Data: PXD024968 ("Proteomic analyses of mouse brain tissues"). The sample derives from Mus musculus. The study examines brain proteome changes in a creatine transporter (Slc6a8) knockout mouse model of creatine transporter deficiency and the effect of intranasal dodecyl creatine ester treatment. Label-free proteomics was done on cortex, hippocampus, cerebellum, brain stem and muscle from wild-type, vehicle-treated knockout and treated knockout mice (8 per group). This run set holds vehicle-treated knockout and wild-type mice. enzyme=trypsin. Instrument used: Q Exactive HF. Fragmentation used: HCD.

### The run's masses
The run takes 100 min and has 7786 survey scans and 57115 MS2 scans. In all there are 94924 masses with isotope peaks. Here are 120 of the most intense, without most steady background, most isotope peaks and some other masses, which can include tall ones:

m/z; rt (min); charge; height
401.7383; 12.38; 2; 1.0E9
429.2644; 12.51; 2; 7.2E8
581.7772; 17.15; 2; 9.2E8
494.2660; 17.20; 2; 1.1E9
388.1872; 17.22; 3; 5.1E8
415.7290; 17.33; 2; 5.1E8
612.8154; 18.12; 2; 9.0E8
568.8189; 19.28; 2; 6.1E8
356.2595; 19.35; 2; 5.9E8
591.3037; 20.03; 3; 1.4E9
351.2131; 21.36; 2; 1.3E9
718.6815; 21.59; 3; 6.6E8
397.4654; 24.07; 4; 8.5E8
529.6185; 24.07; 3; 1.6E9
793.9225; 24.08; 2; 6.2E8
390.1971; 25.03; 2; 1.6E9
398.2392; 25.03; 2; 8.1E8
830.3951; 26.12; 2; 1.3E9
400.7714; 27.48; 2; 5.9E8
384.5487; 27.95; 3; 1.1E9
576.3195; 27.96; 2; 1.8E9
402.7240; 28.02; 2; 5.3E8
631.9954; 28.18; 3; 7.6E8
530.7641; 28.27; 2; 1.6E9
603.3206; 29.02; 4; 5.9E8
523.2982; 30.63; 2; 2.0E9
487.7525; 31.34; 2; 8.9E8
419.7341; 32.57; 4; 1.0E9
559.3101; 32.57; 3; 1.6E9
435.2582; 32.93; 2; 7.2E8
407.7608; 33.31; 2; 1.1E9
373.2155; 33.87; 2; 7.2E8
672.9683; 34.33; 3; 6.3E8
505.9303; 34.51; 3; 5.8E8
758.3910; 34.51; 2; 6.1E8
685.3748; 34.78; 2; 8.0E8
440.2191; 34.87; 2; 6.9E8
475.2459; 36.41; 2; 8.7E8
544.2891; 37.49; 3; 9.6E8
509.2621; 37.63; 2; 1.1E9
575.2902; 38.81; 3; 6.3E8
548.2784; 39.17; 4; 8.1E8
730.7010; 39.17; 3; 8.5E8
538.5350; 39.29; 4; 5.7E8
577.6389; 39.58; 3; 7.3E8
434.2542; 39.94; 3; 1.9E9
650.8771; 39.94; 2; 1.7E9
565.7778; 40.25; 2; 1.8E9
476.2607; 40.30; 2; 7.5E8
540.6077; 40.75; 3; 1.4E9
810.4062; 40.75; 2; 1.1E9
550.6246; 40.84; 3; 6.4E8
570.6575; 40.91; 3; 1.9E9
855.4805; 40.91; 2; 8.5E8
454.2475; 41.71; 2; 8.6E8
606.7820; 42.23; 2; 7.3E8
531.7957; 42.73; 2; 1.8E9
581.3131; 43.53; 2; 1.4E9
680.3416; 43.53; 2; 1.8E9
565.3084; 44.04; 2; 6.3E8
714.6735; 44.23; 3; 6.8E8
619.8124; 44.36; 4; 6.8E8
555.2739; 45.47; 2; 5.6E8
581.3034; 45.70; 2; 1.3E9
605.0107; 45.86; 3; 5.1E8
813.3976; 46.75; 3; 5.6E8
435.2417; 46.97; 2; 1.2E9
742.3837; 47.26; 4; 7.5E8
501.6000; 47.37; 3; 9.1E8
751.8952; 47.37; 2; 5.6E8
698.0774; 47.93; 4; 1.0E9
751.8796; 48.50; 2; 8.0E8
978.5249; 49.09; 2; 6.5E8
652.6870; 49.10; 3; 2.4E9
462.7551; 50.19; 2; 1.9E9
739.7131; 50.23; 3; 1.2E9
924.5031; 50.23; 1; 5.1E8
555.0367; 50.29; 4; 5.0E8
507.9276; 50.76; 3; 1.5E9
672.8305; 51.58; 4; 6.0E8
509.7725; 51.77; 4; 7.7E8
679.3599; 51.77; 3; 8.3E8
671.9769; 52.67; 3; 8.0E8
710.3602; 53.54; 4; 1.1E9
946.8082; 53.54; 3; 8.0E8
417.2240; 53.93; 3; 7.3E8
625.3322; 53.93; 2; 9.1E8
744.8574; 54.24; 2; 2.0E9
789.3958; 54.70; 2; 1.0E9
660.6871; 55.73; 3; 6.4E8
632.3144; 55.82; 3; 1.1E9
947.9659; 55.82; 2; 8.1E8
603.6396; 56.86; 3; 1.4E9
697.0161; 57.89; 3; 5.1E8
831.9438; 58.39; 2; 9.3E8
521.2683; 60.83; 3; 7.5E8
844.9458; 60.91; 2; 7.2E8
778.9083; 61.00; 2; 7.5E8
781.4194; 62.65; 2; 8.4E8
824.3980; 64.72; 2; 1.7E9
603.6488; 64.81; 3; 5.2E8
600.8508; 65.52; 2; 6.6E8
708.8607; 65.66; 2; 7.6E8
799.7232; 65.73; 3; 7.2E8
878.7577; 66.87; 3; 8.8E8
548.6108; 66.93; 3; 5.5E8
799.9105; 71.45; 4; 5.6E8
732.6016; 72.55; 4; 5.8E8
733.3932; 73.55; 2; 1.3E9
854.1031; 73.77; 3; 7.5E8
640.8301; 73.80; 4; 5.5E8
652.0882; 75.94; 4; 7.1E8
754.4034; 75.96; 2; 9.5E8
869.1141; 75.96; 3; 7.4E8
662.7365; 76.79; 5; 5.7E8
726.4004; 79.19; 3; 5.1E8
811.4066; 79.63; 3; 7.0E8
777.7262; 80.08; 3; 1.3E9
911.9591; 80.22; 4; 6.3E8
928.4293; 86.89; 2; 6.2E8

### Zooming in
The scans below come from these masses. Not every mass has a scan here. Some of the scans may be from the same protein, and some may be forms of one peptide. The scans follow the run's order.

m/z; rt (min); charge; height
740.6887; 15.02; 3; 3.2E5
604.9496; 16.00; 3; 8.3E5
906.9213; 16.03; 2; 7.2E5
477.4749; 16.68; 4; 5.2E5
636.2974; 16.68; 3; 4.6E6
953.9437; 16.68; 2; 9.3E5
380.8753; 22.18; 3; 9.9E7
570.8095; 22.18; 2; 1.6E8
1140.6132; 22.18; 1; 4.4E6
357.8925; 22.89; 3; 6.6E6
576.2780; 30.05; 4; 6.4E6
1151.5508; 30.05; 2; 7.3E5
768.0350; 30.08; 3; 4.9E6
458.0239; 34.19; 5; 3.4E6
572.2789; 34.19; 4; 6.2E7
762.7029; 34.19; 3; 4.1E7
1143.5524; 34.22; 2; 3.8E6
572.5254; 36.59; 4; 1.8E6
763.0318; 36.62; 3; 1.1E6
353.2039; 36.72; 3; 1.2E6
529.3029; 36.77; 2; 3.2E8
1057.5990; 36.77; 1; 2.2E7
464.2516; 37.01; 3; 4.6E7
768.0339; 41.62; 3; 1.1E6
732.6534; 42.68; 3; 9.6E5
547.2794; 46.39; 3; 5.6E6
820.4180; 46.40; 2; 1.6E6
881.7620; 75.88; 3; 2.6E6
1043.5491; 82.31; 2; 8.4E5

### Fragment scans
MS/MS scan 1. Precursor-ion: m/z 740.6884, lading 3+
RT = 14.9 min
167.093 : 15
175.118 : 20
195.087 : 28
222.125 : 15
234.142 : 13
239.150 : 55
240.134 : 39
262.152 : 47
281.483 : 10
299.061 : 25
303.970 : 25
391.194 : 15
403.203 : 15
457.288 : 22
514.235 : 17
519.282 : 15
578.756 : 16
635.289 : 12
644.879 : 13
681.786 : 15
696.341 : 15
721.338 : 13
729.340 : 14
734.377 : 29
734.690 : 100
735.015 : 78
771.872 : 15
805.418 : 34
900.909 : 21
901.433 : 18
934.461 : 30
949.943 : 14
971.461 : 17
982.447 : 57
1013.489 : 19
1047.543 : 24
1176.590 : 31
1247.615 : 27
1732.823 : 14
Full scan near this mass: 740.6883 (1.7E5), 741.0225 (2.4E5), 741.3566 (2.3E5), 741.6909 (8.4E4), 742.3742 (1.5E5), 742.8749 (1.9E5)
Proposed sequence: QKYEETH(+57.02)AELEASQKESR (fair)
From: Myosin-1 (Myh1, Q5SX40), if the peptide is right
Assignments:
167.093 : 15 [none]
175.118 : 20 [y1]
195.087 : 28 [none]
222.125 : 15 [none]
234.142 : 13 [none]
239.150 : 55 [b2-18]
240.134 : 39 [b2-17]
262.152 : 47 [y2]
281.483 : 10 [none]
299.061 : 25 [none]
303.970 : 25 [none]
391.194 : 15 [y3]
403.203 : 15 [b3-17]
457.288 : 22 [none]
514.235 : 17 [b8-17^2]
519.282 : 15 [y4]
578.756 : 16 [b9-17^2]
635.289 : 12 [b10-17^2]
644.879 : 13 [none]
681.786 : 15 [none]
696.341 : 15 [none]
721.338 : 13 [none]
729.340 : 14 [none]
734.377 : 29 [y6]
734.690 : 100 [prec-18^3]
735.015 : 78 [prec-17^3]
771.872 : 15 [y13^2]
805.418 : 34 [y7]
900.909 : 21 [y15^2]
901.433 : 18 [none]
934.461 : 30 [y8]
949.943 : 14 [none]
971.461 : 17 [b16-17^2]
982.447 : 57 [y16^2]
1013.489 : 19 [none]
1047.543 : 24 [y9]
1176.590 : 31 [y10]
1247.615 : 27 [y11]
1732.823 : 14 [none]

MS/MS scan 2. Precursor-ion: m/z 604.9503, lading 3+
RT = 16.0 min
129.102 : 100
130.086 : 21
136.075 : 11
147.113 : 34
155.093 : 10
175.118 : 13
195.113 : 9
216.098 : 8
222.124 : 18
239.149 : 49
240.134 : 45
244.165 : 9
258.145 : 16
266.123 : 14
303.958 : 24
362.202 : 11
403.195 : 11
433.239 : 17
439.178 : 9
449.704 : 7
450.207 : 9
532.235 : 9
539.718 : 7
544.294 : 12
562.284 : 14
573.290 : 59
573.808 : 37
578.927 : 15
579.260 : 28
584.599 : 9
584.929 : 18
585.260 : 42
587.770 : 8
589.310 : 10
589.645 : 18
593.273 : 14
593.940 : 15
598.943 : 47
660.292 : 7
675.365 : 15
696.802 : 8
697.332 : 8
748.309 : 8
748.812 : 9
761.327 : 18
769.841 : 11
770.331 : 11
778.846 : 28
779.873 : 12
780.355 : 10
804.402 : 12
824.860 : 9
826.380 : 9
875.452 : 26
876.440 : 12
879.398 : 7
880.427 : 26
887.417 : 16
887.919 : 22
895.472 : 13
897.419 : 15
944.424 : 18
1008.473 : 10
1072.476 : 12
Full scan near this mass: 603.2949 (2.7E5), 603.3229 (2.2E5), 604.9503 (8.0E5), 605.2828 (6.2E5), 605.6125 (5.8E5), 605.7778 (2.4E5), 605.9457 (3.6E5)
Proposed sequence: QKYEETHAELEASQK and a sodium ion in place of a proton (+21.982 Da), position not fixed by the fragments (good)
From: Myosin-1 (Myh1, Q5SX40) (or a close relative)
Assignments:
129.102 : 100 [y1-18]
130.086 : 21 [y1-17]
136.075 : 11 [imm. Y]
147.113 : 34 [y1]
155.093 : 10 [none]
175.118 : 13 [none]
195.113 : 9 [none]
216.098 : 8 [none]
222.124 : 18 [none]
239.149 : 49 [b2-18]
240.134 : 45 [b2-17]
244.165 : 9 [none]
258.145 : 16 [y2-17]
266.123 : 14 [none]
303.958 : 24 [none]
362.202 : 11 [y3]
403.195 : 11 [b3-17]
433.239 : 17 [y4]
439.178 : 9 [none]
449.704 : 7 [b7-18^2]
450.207 : 9 [b7-17^2]
532.235 : 9 [b4-17]
539.718 : 7 [none]
544.294 : 12 [none]
562.284 : 14 [y5]
573.290 : 59 [none]
573.808 : 37 [none]
578.927 : 15 [none]
579.260 : 28 [none]
584.599 : 9 [none]
584.929 : 18 [none]
585.260 : 42 [none]
587.770 : 8 [none]
589.310 : 10 [none]
589.645 : 18 [none]
593.273 : 14 [none]
593.940 : 15 [none]
598.943 : 47 [prec-18^3]
660.292 : 7 [b5-18]
675.365 : 15 [y6]
696.802 : 8 [none]
697.332 : 8 [none]
748.309 : 8 [none]
748.812 : 9 [none]
761.327 : 18 [b13-17^2]
769.841 : 11 [b13^2]
770.331 : 11 [y13-17^2]
778.846 : 28 [y13^2]
779.873 : 12 [none]
780.355 : 10 [none]
804.402 : 12 [none]
824.860 : 9 [b14-18^2]
826.380 : 9 [y7]
875.452 : 26 [none]
876.440 : 12 [none]
879.398 : 7 [none]
880.427 : 26 [none]
887.417 : 16 [none]
887.919 : 22 [none]
895.472 : 13 [none]
897.419 : 15 [y8]
944.424 : 18 [none]
1008.473 : 10 [none]
1072.476 : 12 [none]

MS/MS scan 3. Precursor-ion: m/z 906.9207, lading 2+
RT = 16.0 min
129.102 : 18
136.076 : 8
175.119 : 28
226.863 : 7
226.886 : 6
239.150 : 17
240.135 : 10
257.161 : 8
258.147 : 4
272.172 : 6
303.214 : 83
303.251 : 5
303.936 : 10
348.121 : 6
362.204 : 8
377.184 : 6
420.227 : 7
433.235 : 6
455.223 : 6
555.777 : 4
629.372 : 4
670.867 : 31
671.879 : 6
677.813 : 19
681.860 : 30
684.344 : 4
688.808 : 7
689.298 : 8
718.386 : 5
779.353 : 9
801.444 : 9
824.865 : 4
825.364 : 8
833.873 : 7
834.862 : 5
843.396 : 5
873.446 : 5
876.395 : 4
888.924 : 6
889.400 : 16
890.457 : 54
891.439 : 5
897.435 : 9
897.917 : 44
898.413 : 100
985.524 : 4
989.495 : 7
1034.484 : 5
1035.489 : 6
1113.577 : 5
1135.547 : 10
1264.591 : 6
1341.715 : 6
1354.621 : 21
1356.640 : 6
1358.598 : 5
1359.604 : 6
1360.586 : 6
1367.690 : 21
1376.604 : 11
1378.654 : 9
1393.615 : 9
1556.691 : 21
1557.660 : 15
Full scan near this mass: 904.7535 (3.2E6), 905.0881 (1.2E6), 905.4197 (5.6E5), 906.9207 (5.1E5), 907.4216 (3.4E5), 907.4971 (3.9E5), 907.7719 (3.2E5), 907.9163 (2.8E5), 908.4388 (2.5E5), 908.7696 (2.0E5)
The same neutral mass as scan 2, in a different charge state and at about the same time. A modification may sit on another residue here, which would move the fragments between the two sites. Recurring here: that scan's y3, y4 and y8.
Proposed sequence: QKYEETHAELEASQK plus a sodium ion in place of a proton (+21.982 Da), site not determined (good)
From: Myosin-1 (Myh1, Q5SX40) (or a close relative)
Assignments:
129.102 : 18 [y1-18]
136.076 : 8 [imm. Y]
175.119 : 28 [none]
226.863 : 7 [none]
226.886 : 6 [none]
239.150 : 17 [b2-18]
240.135 : 10 [b2-17]
257.161 : 8 [b2]
258.147 : 4 [y2-17]
272.172 : 6 [none]
303.214 : 83 [none]
303.251 : 5 [none]
303.936 : 10 [none]
348.121 : 6 [none]
362.204 : 8 [y3]
377.184 : 6 [none]
420.227 : 7 [b3]
433.235 : 6 [y4]
455.223 : 6 [none]
555.777 : 4 [none]
629.372 : 4 [none]
670.867 : 31 [none]
671.879 : 6 [none]
677.813 : 19 [none]
681.860 : 30 [none]
684.344 : 4 [none]
688.808 : 7 [y12-17^2]
689.298 : 8 [none]
718.386 : 5 [none]
779.353 : 9 [b6]
801.444 : 9 [none]
824.865 : 4 [b14-18^2]
825.364 : 8 [b14-17^2]
833.873 : 7 [b14^2]
834.862 : 5 [none]
843.396 : 5 [none]
873.446 : 5 [none]
876.395 : 4 [none]
888.924 : 6 [none]
889.400 : 16 [none]
890.457 : 54 [none]
891.439 : 5 [none]
897.435 : 9 [y8]
897.917 : 44 [prec-18^2]
898.413 : 100 [prec-17^2]
985.524 : 4 [none]
989.495 : 7 [none]
1034.484 : 5 [y9]
1035.489 : 6 [y9 13C]
1113.577 : 5 [none]
1135.547 : 10 [y10]
1264.591 : 6 [y11]
1341.715 : 6 [none]
1354.621 : 21 [none]
1356.640 : 6 [none]
1358.598 : 5 [none]
1359.604 : 6 [none]
1360.586 : 6 [none]
1367.690 : 21 [none]
1376.604 : 11 [y12-17]
1378.654 : 9 [none]
1393.615 : 9 [y12]
1556.691 : 21 [y13]
1557.660 : 15 [none]

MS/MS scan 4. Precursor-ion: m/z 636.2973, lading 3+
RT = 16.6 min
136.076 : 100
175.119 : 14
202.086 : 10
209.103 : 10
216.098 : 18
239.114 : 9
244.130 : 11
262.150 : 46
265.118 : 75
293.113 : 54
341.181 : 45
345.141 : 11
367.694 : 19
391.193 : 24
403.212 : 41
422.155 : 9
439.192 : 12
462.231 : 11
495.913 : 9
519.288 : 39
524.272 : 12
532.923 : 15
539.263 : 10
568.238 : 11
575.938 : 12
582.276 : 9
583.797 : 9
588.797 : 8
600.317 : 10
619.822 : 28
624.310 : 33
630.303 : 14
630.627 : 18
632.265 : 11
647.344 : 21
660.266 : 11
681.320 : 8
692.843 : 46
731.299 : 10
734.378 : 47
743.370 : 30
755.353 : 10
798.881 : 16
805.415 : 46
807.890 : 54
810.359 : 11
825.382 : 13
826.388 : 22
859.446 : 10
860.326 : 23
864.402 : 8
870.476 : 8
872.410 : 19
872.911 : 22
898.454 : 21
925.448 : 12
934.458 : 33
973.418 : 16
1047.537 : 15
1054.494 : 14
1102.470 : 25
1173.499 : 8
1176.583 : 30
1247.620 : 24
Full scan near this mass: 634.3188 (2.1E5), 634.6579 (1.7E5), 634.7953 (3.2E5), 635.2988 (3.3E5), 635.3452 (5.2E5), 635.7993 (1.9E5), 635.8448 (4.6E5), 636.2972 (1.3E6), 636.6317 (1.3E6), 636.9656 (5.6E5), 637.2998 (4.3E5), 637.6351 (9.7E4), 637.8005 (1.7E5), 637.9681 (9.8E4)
Proposed sequence: YEETHAELEASQKESR (firm)
From: Myosin-1 (Myh1, Q5SX40)
Assignments:
136.076 : 100 [imm. Y]
175.119 : 14 [y1]
202.086 : 10 [none]
209.103 : 10 [internal HA]
216.098 : 18 [internal SQ]
239.114 : 9 [internal TH]
244.130 : 11 [none]
262.150 : 46 [y2]
265.118 : 75 [a2]
293.113 : 54 [b2]
341.181 : 45 [none]
345.141 : 11 [none]
367.694 : 19 [y6^2]
391.193 : 24 [y3]
403.212 : 41 [y7^2]
422.155 : 9 [b3]
439.192 : 12 [internal ETHA]
462.231 : 11 [none]
495.913 : 9 [y13^3]
519.288 : 39 [y4]
524.272 : 12 [y9^2]
532.923 : 15 [none]
539.263 : 10 [none]
568.238 : 11 [none]
575.938 : 12 [none]
582.276 : 9 [none]
583.797 : 9 [none]
588.797 : 8 [y10^2]
600.317 : 10 [none]
619.822 : 28 [none]
624.310 : 33 [y11^2]
630.303 : 14 [none]
630.627 : 18 [prec-17^3]
632.265 : 11 [a5]
647.344 : 21 [y5]
660.266 : 11 [b5]
681.320 : 8 [none]
692.843 : 46 [y12^2]
731.299 : 10 [b6]
734.378 : 47 [y6]
743.370 : 30 [y13^2]
755.353 : 10 [none]
798.881 : 16 [y14-18^2]
805.415 : 46 [y7]
807.890 : 54 [y14^2]
810.359 : 11 [none]
825.382 : 13 [none]
826.388 : 22 [none]
859.446 : 10 [none]
860.326 : 23 [none]
864.402 : 8 [none]
870.476 : 8 [none]
872.410 : 19 [y15^2]
872.911 : 22 [y15^2 13C]
898.454 : 21 [none]
925.448 : 12 [none]
934.458 : 33 [y8]
973.418 : 16 [b8]
1047.537 : 15 [y9]
1054.494 : 14 [none]
1102.470 : 25 [b9]
1173.499 : 8 [b10]
1176.583 : 30 [y10]
1247.620 : 24 [y11]

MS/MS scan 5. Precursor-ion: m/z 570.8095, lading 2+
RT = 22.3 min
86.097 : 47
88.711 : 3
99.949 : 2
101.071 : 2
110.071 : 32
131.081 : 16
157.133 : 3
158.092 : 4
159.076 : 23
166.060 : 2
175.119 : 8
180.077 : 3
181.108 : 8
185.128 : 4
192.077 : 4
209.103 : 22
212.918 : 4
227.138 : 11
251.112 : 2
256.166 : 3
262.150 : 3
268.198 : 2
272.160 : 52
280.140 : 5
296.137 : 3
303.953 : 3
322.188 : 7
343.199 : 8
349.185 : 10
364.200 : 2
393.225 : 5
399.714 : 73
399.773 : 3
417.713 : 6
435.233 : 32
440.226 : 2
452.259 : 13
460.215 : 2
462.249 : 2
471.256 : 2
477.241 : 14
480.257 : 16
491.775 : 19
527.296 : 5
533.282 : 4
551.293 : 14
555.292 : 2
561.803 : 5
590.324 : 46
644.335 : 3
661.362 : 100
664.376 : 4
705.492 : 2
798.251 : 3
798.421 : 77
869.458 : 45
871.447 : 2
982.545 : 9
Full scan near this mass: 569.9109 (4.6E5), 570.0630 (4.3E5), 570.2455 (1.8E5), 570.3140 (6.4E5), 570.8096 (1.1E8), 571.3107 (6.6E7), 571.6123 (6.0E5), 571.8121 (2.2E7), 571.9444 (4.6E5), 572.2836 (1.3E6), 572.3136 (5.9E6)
Proposed sequence: SALAHALQSSR (firm)
From: Myosin-1 (Myh1, Q5SX40)
Assignments:
86.097 : 47 [imm. L/I]
88.711 : 3 [none]
99.949 : 2 [none]
101.071 : 2 [imm. Q]
110.071 : 32 [imm. H]
131.081 : 16 [a2]
157.133 : 3 [internal AL-28]
158.092 : 4 [y1-17]
159.076 : 23 [b2]
166.060 : 2 [none]
175.119 : 8 [y1]
180.077 : 3 [none]
181.108 : 8 [internal AH-28]
185.128 : 4 [internal AL]
192.077 : 4 [none]
209.103 : 22 [internal AH]
212.918 : 4 [none]
227.138 : 11 [none]
251.112 : 2 [none]
256.166 : 3 [internal ALA]
262.150 : 3 [y2]
268.198 : 2 [none]
272.160 : 52 [b3]
280.140 : 5 [internal AHA]
296.137 : 3 [none]
303.953 : 3 [none]
322.188 : 7 [internal LAH]
343.199 : 8 [b4]
349.185 : 10 [y3]
364.200 : 2 [none]
393.225 : 5 [internal ALAH]
399.714 : 73 [y7^2]
399.773 : 3 [none]
417.713 : 6 [none]
435.233 : 32 [y8^2]
440.226 : 2 [none]
452.259 : 13 [a5]
460.215 : 2 [y4-17]
462.249 : 2 [b5-18]
471.256 : 2 [none]
477.241 : 14 [y4]
480.257 : 16 [b5]
491.775 : 19 [y9^2]
527.296 : 5 [y10^2]
533.282 : 4 [b6-18]
551.293 : 14 [b6]
555.292 : 2 [none]
561.803 : 5 [prec-18^2]
590.324 : 46 [y5]
644.335 : 3 [y6-17]
661.362 : 100 [y6]
664.376 : 4 [b7]
705.492 : 2 [none]
798.251 : 3 [none]
798.421 : 77 [y7]
869.458 : 45 [y8]
871.447 : 2 [none]
982.545 : 9 [y9]

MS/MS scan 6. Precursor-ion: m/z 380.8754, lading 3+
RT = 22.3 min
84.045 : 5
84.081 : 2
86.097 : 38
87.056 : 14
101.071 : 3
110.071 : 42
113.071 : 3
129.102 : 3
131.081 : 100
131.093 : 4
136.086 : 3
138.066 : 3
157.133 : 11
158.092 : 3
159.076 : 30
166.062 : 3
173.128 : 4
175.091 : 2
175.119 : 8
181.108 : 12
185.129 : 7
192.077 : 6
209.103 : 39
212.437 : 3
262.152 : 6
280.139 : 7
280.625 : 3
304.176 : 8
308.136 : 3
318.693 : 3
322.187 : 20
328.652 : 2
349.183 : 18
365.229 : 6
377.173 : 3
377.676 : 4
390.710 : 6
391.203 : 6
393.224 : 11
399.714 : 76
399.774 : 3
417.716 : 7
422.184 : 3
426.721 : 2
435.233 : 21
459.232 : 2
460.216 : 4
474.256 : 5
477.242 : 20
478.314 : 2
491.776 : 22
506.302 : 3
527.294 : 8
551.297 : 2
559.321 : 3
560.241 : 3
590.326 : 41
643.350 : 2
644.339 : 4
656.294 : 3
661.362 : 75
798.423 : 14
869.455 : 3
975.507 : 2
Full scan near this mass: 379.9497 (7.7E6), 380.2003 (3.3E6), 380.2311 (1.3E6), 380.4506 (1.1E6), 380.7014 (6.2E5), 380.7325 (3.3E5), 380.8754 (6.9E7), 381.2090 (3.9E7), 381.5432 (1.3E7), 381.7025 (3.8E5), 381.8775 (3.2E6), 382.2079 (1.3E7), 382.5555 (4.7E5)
The same neutral mass as scan 5, at another charge and at about the same time. Shared peaks include that scan's y5, y6, y7, y7^2, y8, y8^2, y9^2 and y10^2.
Proposed sequence: SALAHALQSSR (firm)
From: Myosin-1 (Myh1, Q5SX40)
Assignments:
84.045 : 5 [imm. Q-17]
84.081 : 2 [none]
86.097 : 38 [imm. L/I]
87.056 : 14 [none]
101.071 : 3 [imm. Q]
110.071 : 42 [imm. H]
113.071 : 3 [none]
129.102 : 3 [none]
131.081 : 100 [a2]
131.093 : 4 [none]
136.086 : 3 [none]
138.066 : 3 [none]
157.133 : 11 [internal AL-28]
158.092 : 3 [y1-17]
159.076 : 30 [b2]
166.062 : 3 [none]
173.128 : 4 [none]
175.091 : 2 [none]
175.119 : 8 [y1]
181.108 : 12 [internal AH-28]
185.129 : 7 [internal AL]
192.077 : 6 [none]
209.103 : 39 [internal AH]
212.437 : 3 [none]
262.152 : 6 [y2]
280.139 : 7 [internal AHA]
280.625 : 3 [none]
304.176 : 8 [none]
308.136 : 3 [none]
318.693 : 3 [none]
322.187 : 20 [internal LAH]
328.652 : 2 [none]
349.183 : 18 [y3]
365.229 : 6 [none]
377.173 : 3 [none]
377.676 : 4 [none]
390.710 : 6 [y7-18^2]
391.203 : 6 [y7-17^2]
393.224 : 11 [internal ALAH]
399.714 : 76 [y7^2]
399.774 : 3 [none]
417.716 : 7 [none]
422.184 : 3 [none]
426.721 : 2 [y8-17^2]
435.233 : 21 [y8^2]
459.232 : 2 [y4-18]
460.216 : 4 [y4-17]
474.256 : 5 [none]
477.242 : 20 [y4]
478.314 : 2 [none]
491.776 : 22 [y9^2]
506.302 : 3 [none]
527.294 : 8 [y10^2]
551.297 : 2 [b6]
559.321 : 3 [none]
560.241 : 3 [none]
590.326 : 41 [y5]
643.350 : 2 [y6-18]
644.339 : 4 [y6-17]
656.294 : 3 [none]
661.362 : 75 [y6]
798.423 : 14 [y7]
869.455 : 3 [y8]
975.507 : 2 [none]

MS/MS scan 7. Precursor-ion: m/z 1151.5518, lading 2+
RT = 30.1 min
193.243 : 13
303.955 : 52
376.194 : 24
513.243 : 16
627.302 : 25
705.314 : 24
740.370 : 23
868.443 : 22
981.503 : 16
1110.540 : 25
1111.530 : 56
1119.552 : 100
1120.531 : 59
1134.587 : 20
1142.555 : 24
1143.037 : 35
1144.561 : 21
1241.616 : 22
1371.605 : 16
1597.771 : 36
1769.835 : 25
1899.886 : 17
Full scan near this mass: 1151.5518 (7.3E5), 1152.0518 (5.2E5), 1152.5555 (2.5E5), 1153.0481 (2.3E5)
Proposed sequence: KKM(+15.99)EGDLNEMEIQLNHSNR (good)
From: Myosin-1 (Myh1, Q5SX40) (or a close relative)
Assignments:
193.243 : 13 [none]
303.955 : 52 [none]
376.194 : 24 [y3]
513.243 : 16 [y4]
627.302 : 25 [y5]
705.314 : 24 [b6]
740.370 : 23 [y6]
868.443 : 22 [y7]
981.503 : 16 [none]
1110.540 : 25 [none]
1111.530 : 56 [none]
1119.552 : 100 [prec-64^2]
1120.531 : 59 [none]
1134.587 : 20 [none]
1142.555 : 24 [prec-18^2]
1143.037 : 35 [prec-17^2]
1144.561 : 21 [none]
1241.616 : 22 [y10]
1371.605 : 16 [none]
1597.771 : 36 [y13]
1769.835 : 25 [y15]
1899.886 : 17 [none]

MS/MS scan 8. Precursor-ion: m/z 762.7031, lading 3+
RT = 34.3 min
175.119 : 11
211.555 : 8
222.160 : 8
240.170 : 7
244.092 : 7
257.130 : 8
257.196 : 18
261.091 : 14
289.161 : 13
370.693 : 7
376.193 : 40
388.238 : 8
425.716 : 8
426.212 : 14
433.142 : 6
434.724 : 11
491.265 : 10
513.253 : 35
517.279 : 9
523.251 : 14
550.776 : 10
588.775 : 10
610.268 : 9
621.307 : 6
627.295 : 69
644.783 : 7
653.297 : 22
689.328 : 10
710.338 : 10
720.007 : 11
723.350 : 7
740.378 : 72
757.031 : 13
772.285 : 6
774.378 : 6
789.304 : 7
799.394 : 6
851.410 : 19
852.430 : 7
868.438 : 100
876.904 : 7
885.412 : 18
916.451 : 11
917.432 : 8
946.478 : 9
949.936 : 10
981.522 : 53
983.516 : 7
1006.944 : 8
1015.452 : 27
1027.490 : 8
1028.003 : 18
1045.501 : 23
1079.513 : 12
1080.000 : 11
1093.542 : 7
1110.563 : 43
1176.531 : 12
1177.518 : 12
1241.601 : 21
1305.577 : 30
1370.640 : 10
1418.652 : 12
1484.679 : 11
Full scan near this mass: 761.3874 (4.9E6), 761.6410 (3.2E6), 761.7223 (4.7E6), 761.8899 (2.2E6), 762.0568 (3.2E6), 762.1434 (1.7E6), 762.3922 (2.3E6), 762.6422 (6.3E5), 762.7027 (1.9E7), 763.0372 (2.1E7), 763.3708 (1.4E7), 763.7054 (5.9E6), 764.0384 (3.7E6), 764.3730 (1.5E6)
Relative to scan 7, the neutral mass is about 16.00 Da lighter. Shared peaks include that scan's y3, y4, y5, y6, y7 and y10. Shifted by that mass: scan 7's b6 to 689.328.
Proposed sequence: KKMEGDLNEMEIQLNHSNR (firm)
From: Myosin-1 (Myh1, Q5SX40) (or a close relative)
Assignments:
175.119 : 11 [y1]
211.555 : 8 [none]
222.160 : 8 [none]
240.170 : 7 [b2-17]
244.092 : 7 [internal NE]
257.130 : 8 [y4^2]
257.196 : 18 [b2]
261.091 : 14 [internal ME]
289.161 : 13 [y2]
370.693 : 7 [y6^2]
376.193 : 40 [y3]
388.238 : 8 [b3]
425.716 : 8 [y7-18^2]
426.212 : 14 [y7-17^2]
433.142 : 6 [internal MEGD]
434.724 : 11 [y7^2]
491.265 : 10 [y8^2]
513.253 : 35 [y4]
517.279 : 9 [b4]
523.251 : 14 [b9^2]
550.776 : 10 [none]
588.775 : 10 [b10^2]
610.268 : 9 [y5-17]
621.307 : 6 [y10^2]
627.295 : 69 [y5]
644.783 : 7 [b11-17^2]
653.297 : 22 [b11^2]
689.328 : 10 [b6]
710.338 : 10 [none]
720.007 : 11 [y18^3]
723.350 : 7 [y6-17]
740.378 : 72 [y6]
757.031 : 13 [prec-17^3]
772.285 : 6 [none]
774.378 : 6 [none]
789.304 : 7 [none]
799.394 : 6 [y13^2]
851.410 : 19 [y7-17]
852.430 : 7 [none]
868.438 : 100 [y7]
876.904 : 7 [y15-17^2]
885.412 : 18 [y15^2]
916.451 : 11 [b8]
917.432 : 8 [none]
946.478 : 9 [none]
949.936 : 10 [y16^2]
981.522 : 53 [y8]
983.516 : 7 [none]
1006.944 : 8 [y17-17^2]
1015.452 : 27 [y17^2]
1027.490 : 8 [b9-18]
1028.003 : 18 [none]
1045.501 : 23 [b9]
1079.513 : 12 [y18^2]
1080.000 : 11 [none]
1093.542 : 7 [y9-17]
1110.563 : 43 [y9]
1176.531 : 12 [b10]
1177.518 : 12 [none]
1241.601 : 21 [y10]
1305.577 : 30 [b11]
1370.640 : 10 [y11]
1418.652 : 12 [b12]
1484.679 : 11 [y12]

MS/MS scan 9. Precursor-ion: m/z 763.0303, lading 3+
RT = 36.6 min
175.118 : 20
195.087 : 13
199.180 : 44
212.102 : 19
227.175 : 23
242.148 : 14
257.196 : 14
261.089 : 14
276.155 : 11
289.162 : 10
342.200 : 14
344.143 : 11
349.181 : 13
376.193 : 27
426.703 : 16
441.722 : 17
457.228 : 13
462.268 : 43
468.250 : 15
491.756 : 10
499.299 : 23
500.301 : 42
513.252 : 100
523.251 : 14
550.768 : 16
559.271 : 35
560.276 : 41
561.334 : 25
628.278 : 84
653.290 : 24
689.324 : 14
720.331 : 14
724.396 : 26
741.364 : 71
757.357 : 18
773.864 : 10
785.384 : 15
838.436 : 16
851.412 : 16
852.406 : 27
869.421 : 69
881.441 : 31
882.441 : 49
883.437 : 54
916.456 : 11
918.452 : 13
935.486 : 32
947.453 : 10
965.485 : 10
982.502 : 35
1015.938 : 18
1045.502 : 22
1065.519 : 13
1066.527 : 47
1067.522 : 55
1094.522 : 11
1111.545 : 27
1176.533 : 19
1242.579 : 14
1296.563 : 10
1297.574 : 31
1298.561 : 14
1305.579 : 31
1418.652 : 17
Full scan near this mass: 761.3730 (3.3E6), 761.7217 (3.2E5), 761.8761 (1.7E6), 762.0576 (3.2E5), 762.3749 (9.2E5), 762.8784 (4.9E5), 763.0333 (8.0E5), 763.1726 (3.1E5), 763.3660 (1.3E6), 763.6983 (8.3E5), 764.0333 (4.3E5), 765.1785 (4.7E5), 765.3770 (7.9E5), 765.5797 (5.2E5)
Compared with scan 8, this peptide measures about 0.98 Da heavier. Recurring here: that scan's b10, b11, b11^2, b12, y1, y2, y3 and y4. Shifted by that mass, divided by the ion's charge: scan 8's y5 to 628.278, y6 to 741.364, y7 to 869.421, y8 to 982.502, y8^2 to 491.756.
Proposed sequence: KKMEGDLNEMEIQLN(+0.98)HSNR (firm)
From: Myosin-1 (Myh1, Q5SX40) (or a close relative)
Assignments:
175.118 : 20 [y1]
195.087 : 13 [none]
199.180 : 44 [none]
212.102 : 19 [none]
227.175 : 23 [none]
242.148 : 14 [internal IQ]
257.196 : 14 [b2]
261.089 : 14 [internal ME]
276.155 : 11 [none]
289.162 : 10 [y2]
342.200 : 14 [none]
344.143 : 11 [none]
349.181 : 13 [none]
376.193 : 27 [y3]
426.703 : 16 [y7-17^2]
441.722 : 17 [none]
457.228 : 13 [none]
462.268 : 43 [none]
468.250 : 15 [none]
491.756 : 10 [y8^2]
499.299 : 23 [none]
500.301 : 42 [none]
513.252 : 100 [y4]
523.251 : 14 [b9^2]
550.768 : 16 [none]
559.271 : 35 [none]
560.276 : 41 [none]
561.334 : 25 [none]
628.278 : 84 [y5]
653.290 : 24 [b11^2]
689.324 : 14 [b6]
720.331 : 14 [y18^3]
724.396 : 26 [none]
741.364 : 71 [y6]
757.357 : 18 [prec-17^3]
773.864 : 10 [b13^2]
785.384 : 15 [b7-17]
838.436 : 16 [none]
851.412 : 16 [y7-18]
852.406 : 27 [none]
869.421 : 69 [y7]
881.441 : 31 [none]
882.441 : 49 [none]
883.437 : 54 [none]
916.456 : 11 [b8]
918.452 : 13 [none]
935.486 : 32 [none]
947.453 : 10 [b16-18^2]
965.485 : 10 [y8-17]
982.502 : 35 [y8]
1015.938 : 18 [y17^2]
1045.502 : 22 [b9]
1065.519 : 13 [none]
1066.527 : 47 [none]
1067.522 : 55 [none]
1094.522 : 11 [y9-17]
1111.545 : 27 [y9]
1176.533 : 19 [b10]
1242.579 : 14 [y10]
1296.563 : 10 [none]
1297.574 : 31 [none]
1298.561 : 14 [none]
1305.579 : 31 [b11]
1418.652 : 17 [b12]

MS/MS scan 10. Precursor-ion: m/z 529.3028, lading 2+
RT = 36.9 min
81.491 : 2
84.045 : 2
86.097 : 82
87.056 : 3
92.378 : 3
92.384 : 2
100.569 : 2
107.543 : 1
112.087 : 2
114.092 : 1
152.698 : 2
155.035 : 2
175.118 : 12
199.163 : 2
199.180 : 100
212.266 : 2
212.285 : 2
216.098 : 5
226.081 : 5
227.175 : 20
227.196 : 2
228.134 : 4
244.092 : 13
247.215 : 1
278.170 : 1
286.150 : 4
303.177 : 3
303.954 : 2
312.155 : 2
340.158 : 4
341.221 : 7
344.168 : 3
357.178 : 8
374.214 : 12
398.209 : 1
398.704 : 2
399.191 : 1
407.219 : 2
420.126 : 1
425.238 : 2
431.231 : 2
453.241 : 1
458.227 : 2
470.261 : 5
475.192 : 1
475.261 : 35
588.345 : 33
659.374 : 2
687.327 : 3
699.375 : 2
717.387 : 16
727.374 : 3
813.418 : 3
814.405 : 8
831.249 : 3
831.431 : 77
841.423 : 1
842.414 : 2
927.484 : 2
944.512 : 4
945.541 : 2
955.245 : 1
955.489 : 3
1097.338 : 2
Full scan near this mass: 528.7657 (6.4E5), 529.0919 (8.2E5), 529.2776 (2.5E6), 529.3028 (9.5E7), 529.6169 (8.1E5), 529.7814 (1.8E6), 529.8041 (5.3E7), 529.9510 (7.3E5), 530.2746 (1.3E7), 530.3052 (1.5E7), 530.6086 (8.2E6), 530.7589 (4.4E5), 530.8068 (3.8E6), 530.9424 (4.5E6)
Proposed sequence: LINELTAQR (firm)
From: Myosin-1 (Myh1, Q5SX40) (or a close relative)
Assignments:
81.491 : 2 [none]
84.045 : 2 [imm. E-18]
86.097 : 82 [imm. L/I]
87.056 : 3 [imm. N]
92.378 : 3 [none]
92.384 : 2 [none]
100.569 : 2 [none]
107.543 : 1 [none]
112.087 : 2 [imm. R-17]
114.092 : 1 [none]
152.698 : 2 [none]
155.035 : 2 [none]
175.118 : 12 [y1]
199.163 : 2 [none]
199.180 : 100 [a2]
212.266 : 2 [none]
212.285 : 2 [none]
216.098 : 5 [internal NE-28]
226.081 : 5 [internal NE-18]
227.175 : 20 [b2]
227.196 : 2 [none]
228.134 : 4 [internal IN]
244.092 : 13 [internal NE]
247.215 : 1 [none]
278.170 : 1 [none]
286.150 : 4 [y2-17]
303.177 : 3 [y2]
303.954 : 2 [none]
312.155 : 2 [none]
340.158 : 4 [none]
341.221 : 7 [b3]
344.168 : 3 [none]
357.178 : 8 [internal INE]
374.214 : 12 [y3]
398.209 : 1 [none]
398.704 : 2 [none]
399.191 : 1 [none]
407.219 : 2 [none]
420.126 : 1 [none]
425.238 : 2 [none]
431.231 : 2 [none]
453.241 : 1 [none]
458.227 : 2 [internal NELT]
470.261 : 5 [b4]
475.192 : 1 [none]
475.261 : 35 [y4]
588.345 : 33 [y5]
659.374 : 2 [none]
687.327 : 3 [none]
699.375 : 2 [y6-18]
717.387 : 16 [y6]
727.374 : 3 [none]
813.418 : 3 [y7-18]
814.405 : 8 [y7-17]
831.249 : 3 [none]
831.431 : 77 [y7]
841.423 : 1 [none]
842.414 : 2 [none]
927.484 : 2 [y8-17]
944.512 : 4 [y8]
945.541 : 2 [none]
955.245 : 1 [none]
955.489 : 3 [none]
1097.338 : 2 [none]

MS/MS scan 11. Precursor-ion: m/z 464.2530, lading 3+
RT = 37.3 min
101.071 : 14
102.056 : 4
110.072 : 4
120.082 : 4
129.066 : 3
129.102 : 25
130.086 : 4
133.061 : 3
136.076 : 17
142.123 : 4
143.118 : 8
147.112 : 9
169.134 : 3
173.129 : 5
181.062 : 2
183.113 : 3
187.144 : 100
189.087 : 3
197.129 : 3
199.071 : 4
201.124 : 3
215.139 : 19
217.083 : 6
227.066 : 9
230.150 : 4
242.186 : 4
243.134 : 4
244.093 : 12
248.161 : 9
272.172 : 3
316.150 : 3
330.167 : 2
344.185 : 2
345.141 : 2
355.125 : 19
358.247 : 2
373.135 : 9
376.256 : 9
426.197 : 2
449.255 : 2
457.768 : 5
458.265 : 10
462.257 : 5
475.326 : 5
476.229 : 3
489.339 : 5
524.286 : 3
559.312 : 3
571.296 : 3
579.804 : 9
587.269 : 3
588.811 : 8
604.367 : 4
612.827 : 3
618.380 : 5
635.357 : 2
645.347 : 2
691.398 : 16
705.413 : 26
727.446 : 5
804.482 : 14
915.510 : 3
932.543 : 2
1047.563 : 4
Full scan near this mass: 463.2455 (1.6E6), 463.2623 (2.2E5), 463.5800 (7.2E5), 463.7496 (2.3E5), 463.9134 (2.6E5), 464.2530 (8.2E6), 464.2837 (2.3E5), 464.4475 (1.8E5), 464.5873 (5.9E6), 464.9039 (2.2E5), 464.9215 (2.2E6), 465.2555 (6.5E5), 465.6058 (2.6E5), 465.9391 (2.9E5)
Proposed sequence: TLEDQVSELKTK (tentative) or TLEDQLSEVKTK (tentative)
The evidence is split between these peptides.
From: Myosin-1 (Myh1, Q5SX40), if the peptide is right
Assignments, assuming the first:
101.071 : 14 [imm. Q]
102.056 : 4 [imm. E]
110.072 : 4 [none]
120.082 : 4 [none]
129.066 : 3 [none]
129.102 : 25 [y1-18]
130.086 : 4 [y1-17]
133.061 : 3 [none]
136.076 : 17 [none]
142.123 : 4 [none]
143.118 : 8 [none]
147.112 : 9 [y1]
169.134 : 3 [none]
173.129 : 5 [none]
181.062 : 2 [none]
183.113 : 3 [none]
187.144 : 100 [a2]
189.087 : 3 [internal SE-28]
197.129 : 3 [b2-18]
199.071 : 4 [internal SE-18]
201.124 : 3 [none]
215.139 : 19 [b2]
217.083 : 6 [internal SE]
227.066 : 9 [none]
230.150 : 4 [y2-18]
242.186 : 4 [internal LK]
243.134 : 4 [internal LE]
244.093 : 12 [internal DQ]
248.161 : 9 [y2]
272.172 : 3 [none]
316.150 : 3 [internal VSE]
330.167 : 2 [internal SEL]
344.185 : 2 [b3]
345.141 : 2 [none]
355.125 : 19 [internal EDQ-18]
358.247 : 2 [y3-18]
373.135 : 9 [internal EDQ]
376.256 : 9 [y3]
426.197 : 2 [none]
449.255 : 2 [none]
457.768 : 5 [y8-18^2]
458.265 : 10 [y8-17^2]
462.257 : 5 [none]
475.326 : 5 [none]
476.229 : 3 [none]
489.339 : 5 [y4]
524.286 : 3 [y9^2]
559.312 : 3 [none]
571.296 : 3 [none]
579.804 : 9 [y10-18^2]
587.269 : 3 [b5]
588.811 : 8 [y10^2]
604.367 : 4 [none]
612.827 : 3 [none]
618.380 : 5 [y5]
635.357 : 2 [none]
645.347 : 2 [y11^2]
691.398 : 16 [none]
705.413 : 26 [y6]
727.446 : 5 [none]
804.482 : 14 [y7]
915.510 : 3 [y8-17]
932.543 : 2 [y8]
1047.563 : 4 [y9]

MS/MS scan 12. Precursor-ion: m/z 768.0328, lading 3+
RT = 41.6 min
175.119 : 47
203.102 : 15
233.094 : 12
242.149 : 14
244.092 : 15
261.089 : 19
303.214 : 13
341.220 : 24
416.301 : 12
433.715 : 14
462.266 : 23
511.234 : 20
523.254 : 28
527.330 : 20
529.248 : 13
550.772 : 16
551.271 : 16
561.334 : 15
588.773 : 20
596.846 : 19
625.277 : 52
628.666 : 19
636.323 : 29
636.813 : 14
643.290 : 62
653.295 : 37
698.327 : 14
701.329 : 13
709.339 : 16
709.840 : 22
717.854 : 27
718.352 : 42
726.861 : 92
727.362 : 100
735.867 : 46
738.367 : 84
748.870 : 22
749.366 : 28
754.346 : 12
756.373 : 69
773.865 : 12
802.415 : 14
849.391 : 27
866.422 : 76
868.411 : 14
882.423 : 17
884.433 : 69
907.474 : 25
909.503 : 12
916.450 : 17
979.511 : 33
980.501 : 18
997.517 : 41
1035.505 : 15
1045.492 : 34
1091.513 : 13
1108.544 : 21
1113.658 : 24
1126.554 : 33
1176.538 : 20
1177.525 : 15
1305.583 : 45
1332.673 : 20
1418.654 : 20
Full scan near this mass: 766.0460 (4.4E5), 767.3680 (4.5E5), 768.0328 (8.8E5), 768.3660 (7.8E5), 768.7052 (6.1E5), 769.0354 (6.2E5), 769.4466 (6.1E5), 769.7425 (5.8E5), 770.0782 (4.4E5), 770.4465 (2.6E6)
Against scan 8, this peptide measures about 15.99 Da heavier. Shared peaks include scan 8's b9, b9^2, b10, b10^2, b11, b11^2, b12 and y1. Moved by the same mass: scan 8's y4 to 529.248, y5 to 643.290, y6 to 756.373, y7 to 884.433, y8 to 997.517.
Proposed sequence: KKMEGDLNEMEIQLNH(+15.99)SNR (fair)
From: Myosin-1 (Myh1, Q5SX40) (or a close relative), if the peptide is right
Assignments:
175.119 : 47 [y1]
203.102 : 15 [none]
233.094 : 12 [internal ME-28]
242.149 : 14 [internal IQ]
244.092 : 15 [internal NE]
261.089 : 19 [internal ME]
303.214 : 13 [none]
341.220 : 24 [none]
416.301 : 12 [none]
433.715 : 14 [y7-18^2]
462.266 : 23 [none]
511.234 : 20 [y4-18]
523.254 : 28 [b9^2]
527.330 : 20 [none]
529.248 : 13 [y4]
550.772 : 16 [none]
551.271 : 16 [none]
561.334 : 15 [none]
588.773 : 20 [b10^2]
596.846 : 19 [none]
625.277 : 52 [y5-18]
628.666 : 19 [none]
636.323 : 29 [none]
636.813 : 14 [none]
643.290 : 62 [y5]
653.295 : 37 [b11^2]
698.327 : 14 [none]
701.329 : 13 [b12-17^2]
709.339 : 16 [none]
709.840 : 22 [b12^2]
717.854 : 27 [none]
718.352 : 42 [none]
726.861 : 92 [none]
727.362 : 100 [none]
735.867 : 46 [none]
738.367 : 84 [y6-18]
748.870 : 22 [none]
749.366 : 28 [none]
754.346 : 12 [none]
756.373 : 69 [y6]
773.865 : 12 [b13^2]
802.415 : 14 [b7]
849.391 : 27 [none]
866.422 : 76 [y7-18]
868.411 : 14 [none]
882.423 : 17 [none]
884.433 : 69 [y7]
907.474 : 25 [none]
909.503 : 12 [none]
916.450 : 17 [b8]
979.511 : 33 [y8-18]
980.501 : 18 [none]
997.517 : 41 [y8]
1035.505 : 15 [none]
1045.492 : 34 [b9]
1091.513 : 13 [none]
1108.544 : 21 [y9-18]
1113.658 : 24 [none]
1126.554 : 33 [y9]
1176.538 : 20 [b10]
1177.525 : 15 [none]
1305.583 : 45 [b11]
1332.673 : 20 [none]
1418.654 : 20 [b12]

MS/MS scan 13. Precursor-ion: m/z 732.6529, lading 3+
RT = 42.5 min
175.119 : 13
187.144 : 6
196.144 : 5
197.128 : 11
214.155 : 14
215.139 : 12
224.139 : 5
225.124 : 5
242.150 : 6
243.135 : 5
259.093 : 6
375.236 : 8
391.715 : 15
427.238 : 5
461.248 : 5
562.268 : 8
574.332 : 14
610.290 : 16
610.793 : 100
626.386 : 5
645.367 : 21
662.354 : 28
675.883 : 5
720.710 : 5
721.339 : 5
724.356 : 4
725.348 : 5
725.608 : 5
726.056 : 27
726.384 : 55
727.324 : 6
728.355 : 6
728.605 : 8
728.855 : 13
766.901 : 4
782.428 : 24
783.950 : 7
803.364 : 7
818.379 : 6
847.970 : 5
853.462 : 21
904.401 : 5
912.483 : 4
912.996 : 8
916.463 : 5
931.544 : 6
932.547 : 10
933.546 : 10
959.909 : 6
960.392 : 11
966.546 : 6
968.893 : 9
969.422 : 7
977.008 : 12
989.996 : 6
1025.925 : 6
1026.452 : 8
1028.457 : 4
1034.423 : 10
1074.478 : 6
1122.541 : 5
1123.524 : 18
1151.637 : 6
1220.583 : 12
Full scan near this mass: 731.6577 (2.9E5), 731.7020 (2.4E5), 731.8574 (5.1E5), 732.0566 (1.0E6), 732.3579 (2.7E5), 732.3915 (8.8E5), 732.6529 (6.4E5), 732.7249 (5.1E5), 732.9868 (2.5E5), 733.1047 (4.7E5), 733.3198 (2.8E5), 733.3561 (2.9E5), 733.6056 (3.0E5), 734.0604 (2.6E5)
Proposed sequence: KMEGDLNEMEIQLNHSNR plus a calcium ion in place of two protons (+37.947 Da), site not determined (tentative)
From: Myosin-1 (Myh1, Q5SX40) (or a close relative), if the peptide is right
Assignments:
175.119 : 13 [y1]
187.144 : 6 [none]
196.144 : 5 [none]
197.128 : 11 [none]
214.155 : 14 [none]
215.139 : 12 [none]
224.139 : 5 [none]
225.124 : 5 [none]
242.150 : 6 [none]
243.135 : 5 [none]
259.093 : 6 [none]
375.236 : 8 [none]
391.715 : 15 [none]
427.238 : 5 [none]
461.248 : 5 [none]
562.268 : 8 [none]
574.332 : 14 [none]
610.290 : 16 [none]
610.793 : 100 [none]
626.386 : 5 [none]
645.367 : 21 [none]
662.354 : 28 [none]
675.883 : 5 [none]
720.710 : 5 [none]
721.339 : 5 [none]
724.356 : 4 [none]
725.348 : 5 [none]
725.608 : 5 [none]
726.056 : 27 [none]
726.384 : 55 [none]
727.324 : 6 [none]
728.355 : 6 [none]
728.605 : 8 [none]
728.855 : 13 [none]
766.901 : 4 [none]
782.428 : 24 [none]
783.950 : 7 [none]
803.364 : 7 [none]
818.379 : 6 [y13^2]
847.970 : 5 [none]
853.462 : 21 [none]
904.401 : 5 [y15^2]
912.483 : 4 [none]
912.996 : 8 [none]
916.463 : 5 [none]
931.544 : 6 [none]
932.547 : 10 [none]
933.546 : 10 [none]
959.909 : 6 [y16-18^2]
960.392 : 11 [y16-17^2]
966.546 : 6 [none]
968.893 : 9 [y16^2]
969.422 : 7 [none]
977.008 : 12 [none]
989.996 : 6 [none]
1025.925 : 6 [y17-17^2]
1026.452 : 8 [none]
1028.457 : 4 [none]
1034.423 : 10 [y17^2]
1074.478 : 6 [none]
1122.541 : 5 [none]
1123.524 : 18 [none]
1151.637 : 6 [none]
1220.583 : 12 [none]

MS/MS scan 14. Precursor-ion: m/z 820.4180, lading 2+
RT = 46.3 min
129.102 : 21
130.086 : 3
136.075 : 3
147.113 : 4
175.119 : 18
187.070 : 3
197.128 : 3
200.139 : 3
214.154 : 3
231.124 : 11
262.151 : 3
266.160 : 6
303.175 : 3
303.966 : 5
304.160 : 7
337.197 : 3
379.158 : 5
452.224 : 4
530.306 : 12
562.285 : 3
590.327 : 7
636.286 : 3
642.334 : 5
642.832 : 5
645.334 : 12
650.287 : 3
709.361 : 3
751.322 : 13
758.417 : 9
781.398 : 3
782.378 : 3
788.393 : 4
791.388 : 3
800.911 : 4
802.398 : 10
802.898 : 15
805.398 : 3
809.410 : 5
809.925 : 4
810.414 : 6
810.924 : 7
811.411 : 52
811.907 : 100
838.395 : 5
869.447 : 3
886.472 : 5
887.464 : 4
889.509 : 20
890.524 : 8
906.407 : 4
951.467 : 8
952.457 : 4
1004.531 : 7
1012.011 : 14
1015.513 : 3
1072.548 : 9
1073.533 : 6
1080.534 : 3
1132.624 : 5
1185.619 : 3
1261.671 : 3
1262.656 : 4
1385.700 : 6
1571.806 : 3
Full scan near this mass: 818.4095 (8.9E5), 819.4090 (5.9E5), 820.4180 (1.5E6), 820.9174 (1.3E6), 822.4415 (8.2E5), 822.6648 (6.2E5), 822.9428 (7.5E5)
Proposed sequence: QLDEKDSLVSQLSR with a sodium ion in place of a proton (+21.982 Da) (unlocalised) (good)
From: Myosin-1 (Myh1, Q5SX40)
Assignments:
129.102 : 21 [none]
130.086 : 3 [none]
136.075 : 3 [none]
147.113 : 4 [none]
175.119 : 18 [y1]
187.070 : 3 [none]
197.128 : 3 [none]
200.139 : 3 [none]
214.154 : 3 [a2]
231.124 : 11 [none]
262.151 : 3 [y2]
266.160 : 6 [none]
303.175 : 3 [none]
303.966 : 5 [none]
304.160 : 7 [none]
337.197 : 3 [none]
379.158 : 5 [b3]
452.224 : 4 [none]
530.306 : 12 [none]
562.285 : 3 [none]
590.327 : 7 [y5]
636.286 : 3 [b5]
642.334 : 5 [none]
642.832 : 5 [none]
645.334 : 12 [none]
650.287 : 3 [none]
709.361 : 3 [none]
751.322 : 13 [b6]
758.417 : 9 [none]
781.398 : 3 [none]
782.378 : 3 [none]
788.393 : 4 [none]
791.388 : 3 [none]
800.911 : 4 [none]
802.398 : 10 [none]
802.898 : 15 [none]
805.398 : 3 [none]
809.410 : 5 [none]
809.925 : 4 [none]
810.414 : 6 [none]
810.924 : 7 [none]
811.411 : 52 [prec-18^2]
811.907 : 100 [prec-17^2]
838.395 : 5 [none]
869.447 : 3 [none]
886.472 : 5 [none]
887.464 : 4 [none]
889.509 : 20 [y8]
890.524 : 8 [none]
906.407 : 4 [none]
951.467 : 8 [none]
952.457 : 4 [none]
1004.531 : 7 [y9]
1012.011 : 14 [none]
1015.513 : 3 [none]
1072.548 : 9 [none]
1073.533 : 6 [none]
1080.534 : 3 [none]
1132.624 : 5 [y10]
1185.619 : 3 [none]
1261.671 : 3 [y11]
1262.656 : 4 [none]
1385.700 : 6 [none]
1571.806 : 3 [none]

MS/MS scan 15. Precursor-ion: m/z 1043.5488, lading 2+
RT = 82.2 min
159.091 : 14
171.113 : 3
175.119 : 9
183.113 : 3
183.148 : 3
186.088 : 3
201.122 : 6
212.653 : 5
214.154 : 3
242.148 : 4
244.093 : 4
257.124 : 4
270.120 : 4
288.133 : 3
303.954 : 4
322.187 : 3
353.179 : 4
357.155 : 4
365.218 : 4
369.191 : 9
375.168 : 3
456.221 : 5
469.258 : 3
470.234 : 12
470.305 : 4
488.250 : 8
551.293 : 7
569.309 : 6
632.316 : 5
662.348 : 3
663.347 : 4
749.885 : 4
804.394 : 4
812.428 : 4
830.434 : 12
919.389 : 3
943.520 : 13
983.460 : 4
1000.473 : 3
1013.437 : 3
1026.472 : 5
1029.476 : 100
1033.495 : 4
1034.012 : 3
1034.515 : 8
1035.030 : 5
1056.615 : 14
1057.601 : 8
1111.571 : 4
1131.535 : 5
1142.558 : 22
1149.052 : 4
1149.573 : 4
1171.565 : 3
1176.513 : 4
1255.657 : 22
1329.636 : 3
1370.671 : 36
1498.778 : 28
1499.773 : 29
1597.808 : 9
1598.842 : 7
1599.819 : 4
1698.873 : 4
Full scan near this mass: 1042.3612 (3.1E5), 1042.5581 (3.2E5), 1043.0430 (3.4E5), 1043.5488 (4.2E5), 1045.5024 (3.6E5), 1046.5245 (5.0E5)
Proposed sequence: TKEEEQQRLINELTAQR (tentative)
From: Myosin-1 (Myh1, Q5SX40), if the peptide is right
Assignments:
159.091 : 14 [none]
171.113 : 3 [none]
175.119 : 9 [y1]
183.113 : 3 [none]
183.148 : 3 [none]
186.088 : 3 [none]
201.122 : 6 [none]
212.653 : 5 [none]
214.154 : 3 [none]
242.148 : 4 [none]
244.093 : 4 [internal NE]
257.124 : 4 [internal QQ]
270.120 : 4 [none]
288.133 : 3 [none]
303.954 : 4 [none]
322.187 : 3 [none]
353.179 : 4 [none]
357.155 : 4 [none]
365.218 : 4 [none]
369.191 : 9 [none]
375.168 : 3 [none]
456.221 : 5 [none]
469.258 : 3 [none]
470.234 : 12 [b4-18]
470.305 : 4 [none]
488.250 : 8 [none]
551.293 : 7 [none]
569.309 : 6 [none]
632.316 : 5 [none]
662.348 : 3 [none]
663.347 : 4 [none]
749.885 : 4 [b12^2]
804.394 : 4 [none]
812.428 : 4 [none]
830.434 : 12 [none]
919.389 : 3 [none]
943.520 : 13 [none]
983.460 : 4 [none]
1000.473 : 3 [none]
1013.437 : 3 [none]
1026.472 : 5 [none]
1029.476 : 100 [b8]
1033.495 : 4 [none]
1034.012 : 3 [none]
1034.515 : 8 [none]
1035.030 : 5 [prec-17^2]
1056.615 : 14 [none]
1057.601 : 8 [y9]
1111.571 : 4 [none]
1131.535 : 5 [none]
1142.558 : 22 [b9]
1149.052 : 4 [none]
1149.573 : 4 [none]
1171.565 : 3 [none]
1176.513 : 4 [none]
1255.657 : 22 [b10]
1329.636 : 3 [none]
1370.671 : 36 [none]
1498.778 : 28 [b12]
1499.773 : 29 [b12 13C]
1597.808 : 9 [none]
1598.842 : 7 [y13]
1599.819 : 4 [none]
1698.873 : 4 [none]

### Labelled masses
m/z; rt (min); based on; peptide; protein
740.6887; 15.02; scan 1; QKYEETH(+57.02)AELEASQKESR (uncertain); Myh1, if the peptide is right
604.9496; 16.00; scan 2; QKYEETHAELEASQK and a sodium ion in place of a proton (+21.982 Da), position not fixed by the fragments; Myh1 (or a close relative)
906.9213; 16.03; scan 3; QKYEETHAELEASQK and a sodium ion in place of a proton (+21.982 Da), position not fixed by the fragments; Myh1 (or a close relative)
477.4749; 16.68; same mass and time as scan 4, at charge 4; YEETHAELEASQKESR; Myh1
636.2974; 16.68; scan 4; YEETHAELEASQKESR; Myh1
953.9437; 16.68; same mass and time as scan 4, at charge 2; YEETHAELEASQKESR; Myh1
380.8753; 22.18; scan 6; SALAHALQSSR; Myh1
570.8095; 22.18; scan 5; SALAHALQSSR; Myh1
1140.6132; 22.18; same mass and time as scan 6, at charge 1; SALAHALQSSR; Myh1
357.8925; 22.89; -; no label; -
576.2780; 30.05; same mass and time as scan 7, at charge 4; KKM(+15.99)EGDLNEMEIQLNHSNR; Myh1 (or a close relative)
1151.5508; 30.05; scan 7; KKM(+15.99)EGDLNEMEIQLNHSNR; Myh1 (or a close relative)
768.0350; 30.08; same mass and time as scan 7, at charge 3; KKM(+15.99)EGDLNEMEIQLNHSNR; Myh1 (or a close relative)
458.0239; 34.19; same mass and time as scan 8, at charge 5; KKMEGDLNEMEIQLNHSNR; Myh1 (or a close relative)
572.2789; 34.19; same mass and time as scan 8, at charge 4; KKMEGDLNEMEIQLNHSNR; Myh1 (or a close relative)
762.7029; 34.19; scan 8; KKMEGDLNEMEIQLNHSNR; Myh1 (or a close relative)
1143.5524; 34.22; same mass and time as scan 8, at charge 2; KKMEGDLNEMEIQLNHSNR; Myh1 (or a close relative)
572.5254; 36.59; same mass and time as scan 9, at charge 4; KKMEGDLNEMEIQLN(+0.98)HSNR; Myh1 (or a close relative)
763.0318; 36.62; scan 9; KKMEGDLNEMEIQLN(+0.98)HSNR; Myh1 (or a close relative)
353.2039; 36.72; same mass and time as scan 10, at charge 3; LINELTAQR; Myh1 (or a close relative)
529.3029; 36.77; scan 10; LINELTAQR; Myh1 (or a close relative)
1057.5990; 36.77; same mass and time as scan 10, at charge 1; LINELTAQR; Myh1 (or a close relative)
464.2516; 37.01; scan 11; TLEDQVSELKTK (uncertain); Myh1, if the peptide is right
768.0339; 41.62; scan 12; KKMEGDLNEMEIQLNH(+15.99)SNR (uncertain); Myh1 (or a close relative), if the peptide is right
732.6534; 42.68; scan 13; KMEGDLNEMEIQLNHSNR plus a calcium ion in place of two protons (+37.947 Da), site not determined (only a guess); Myh1 (or a close relative), if the peptide is right
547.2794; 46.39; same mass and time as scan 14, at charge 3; QLDEKDSLVSQLSR with a sodium ion in place of a proton (+21.982 Da); the site is not settled; Myh1
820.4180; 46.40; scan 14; QLDEKDSLVSQLSR with a sodium ion in place of a proton (+21.982 Da); the site is not settled; Myh1
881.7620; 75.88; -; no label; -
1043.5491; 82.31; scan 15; TKEEEQQRLINELTAQR (only a guess); Myh1, if the peptide is right

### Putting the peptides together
- Scans 2, 3, 4, 5, 6, 7, 8, 9, 10 and 14: 6 peptides of Myosin-1 (Myh1, Q5SX40). These scans cover residues 1276-1284, 1297-1310, 1334-1344, 1465-1482 and 1623-1641 of its 1942 residues. 3 of the peptides could also come from a close relative. Scans 1, 11, 12, 13 and 15 may belong here too.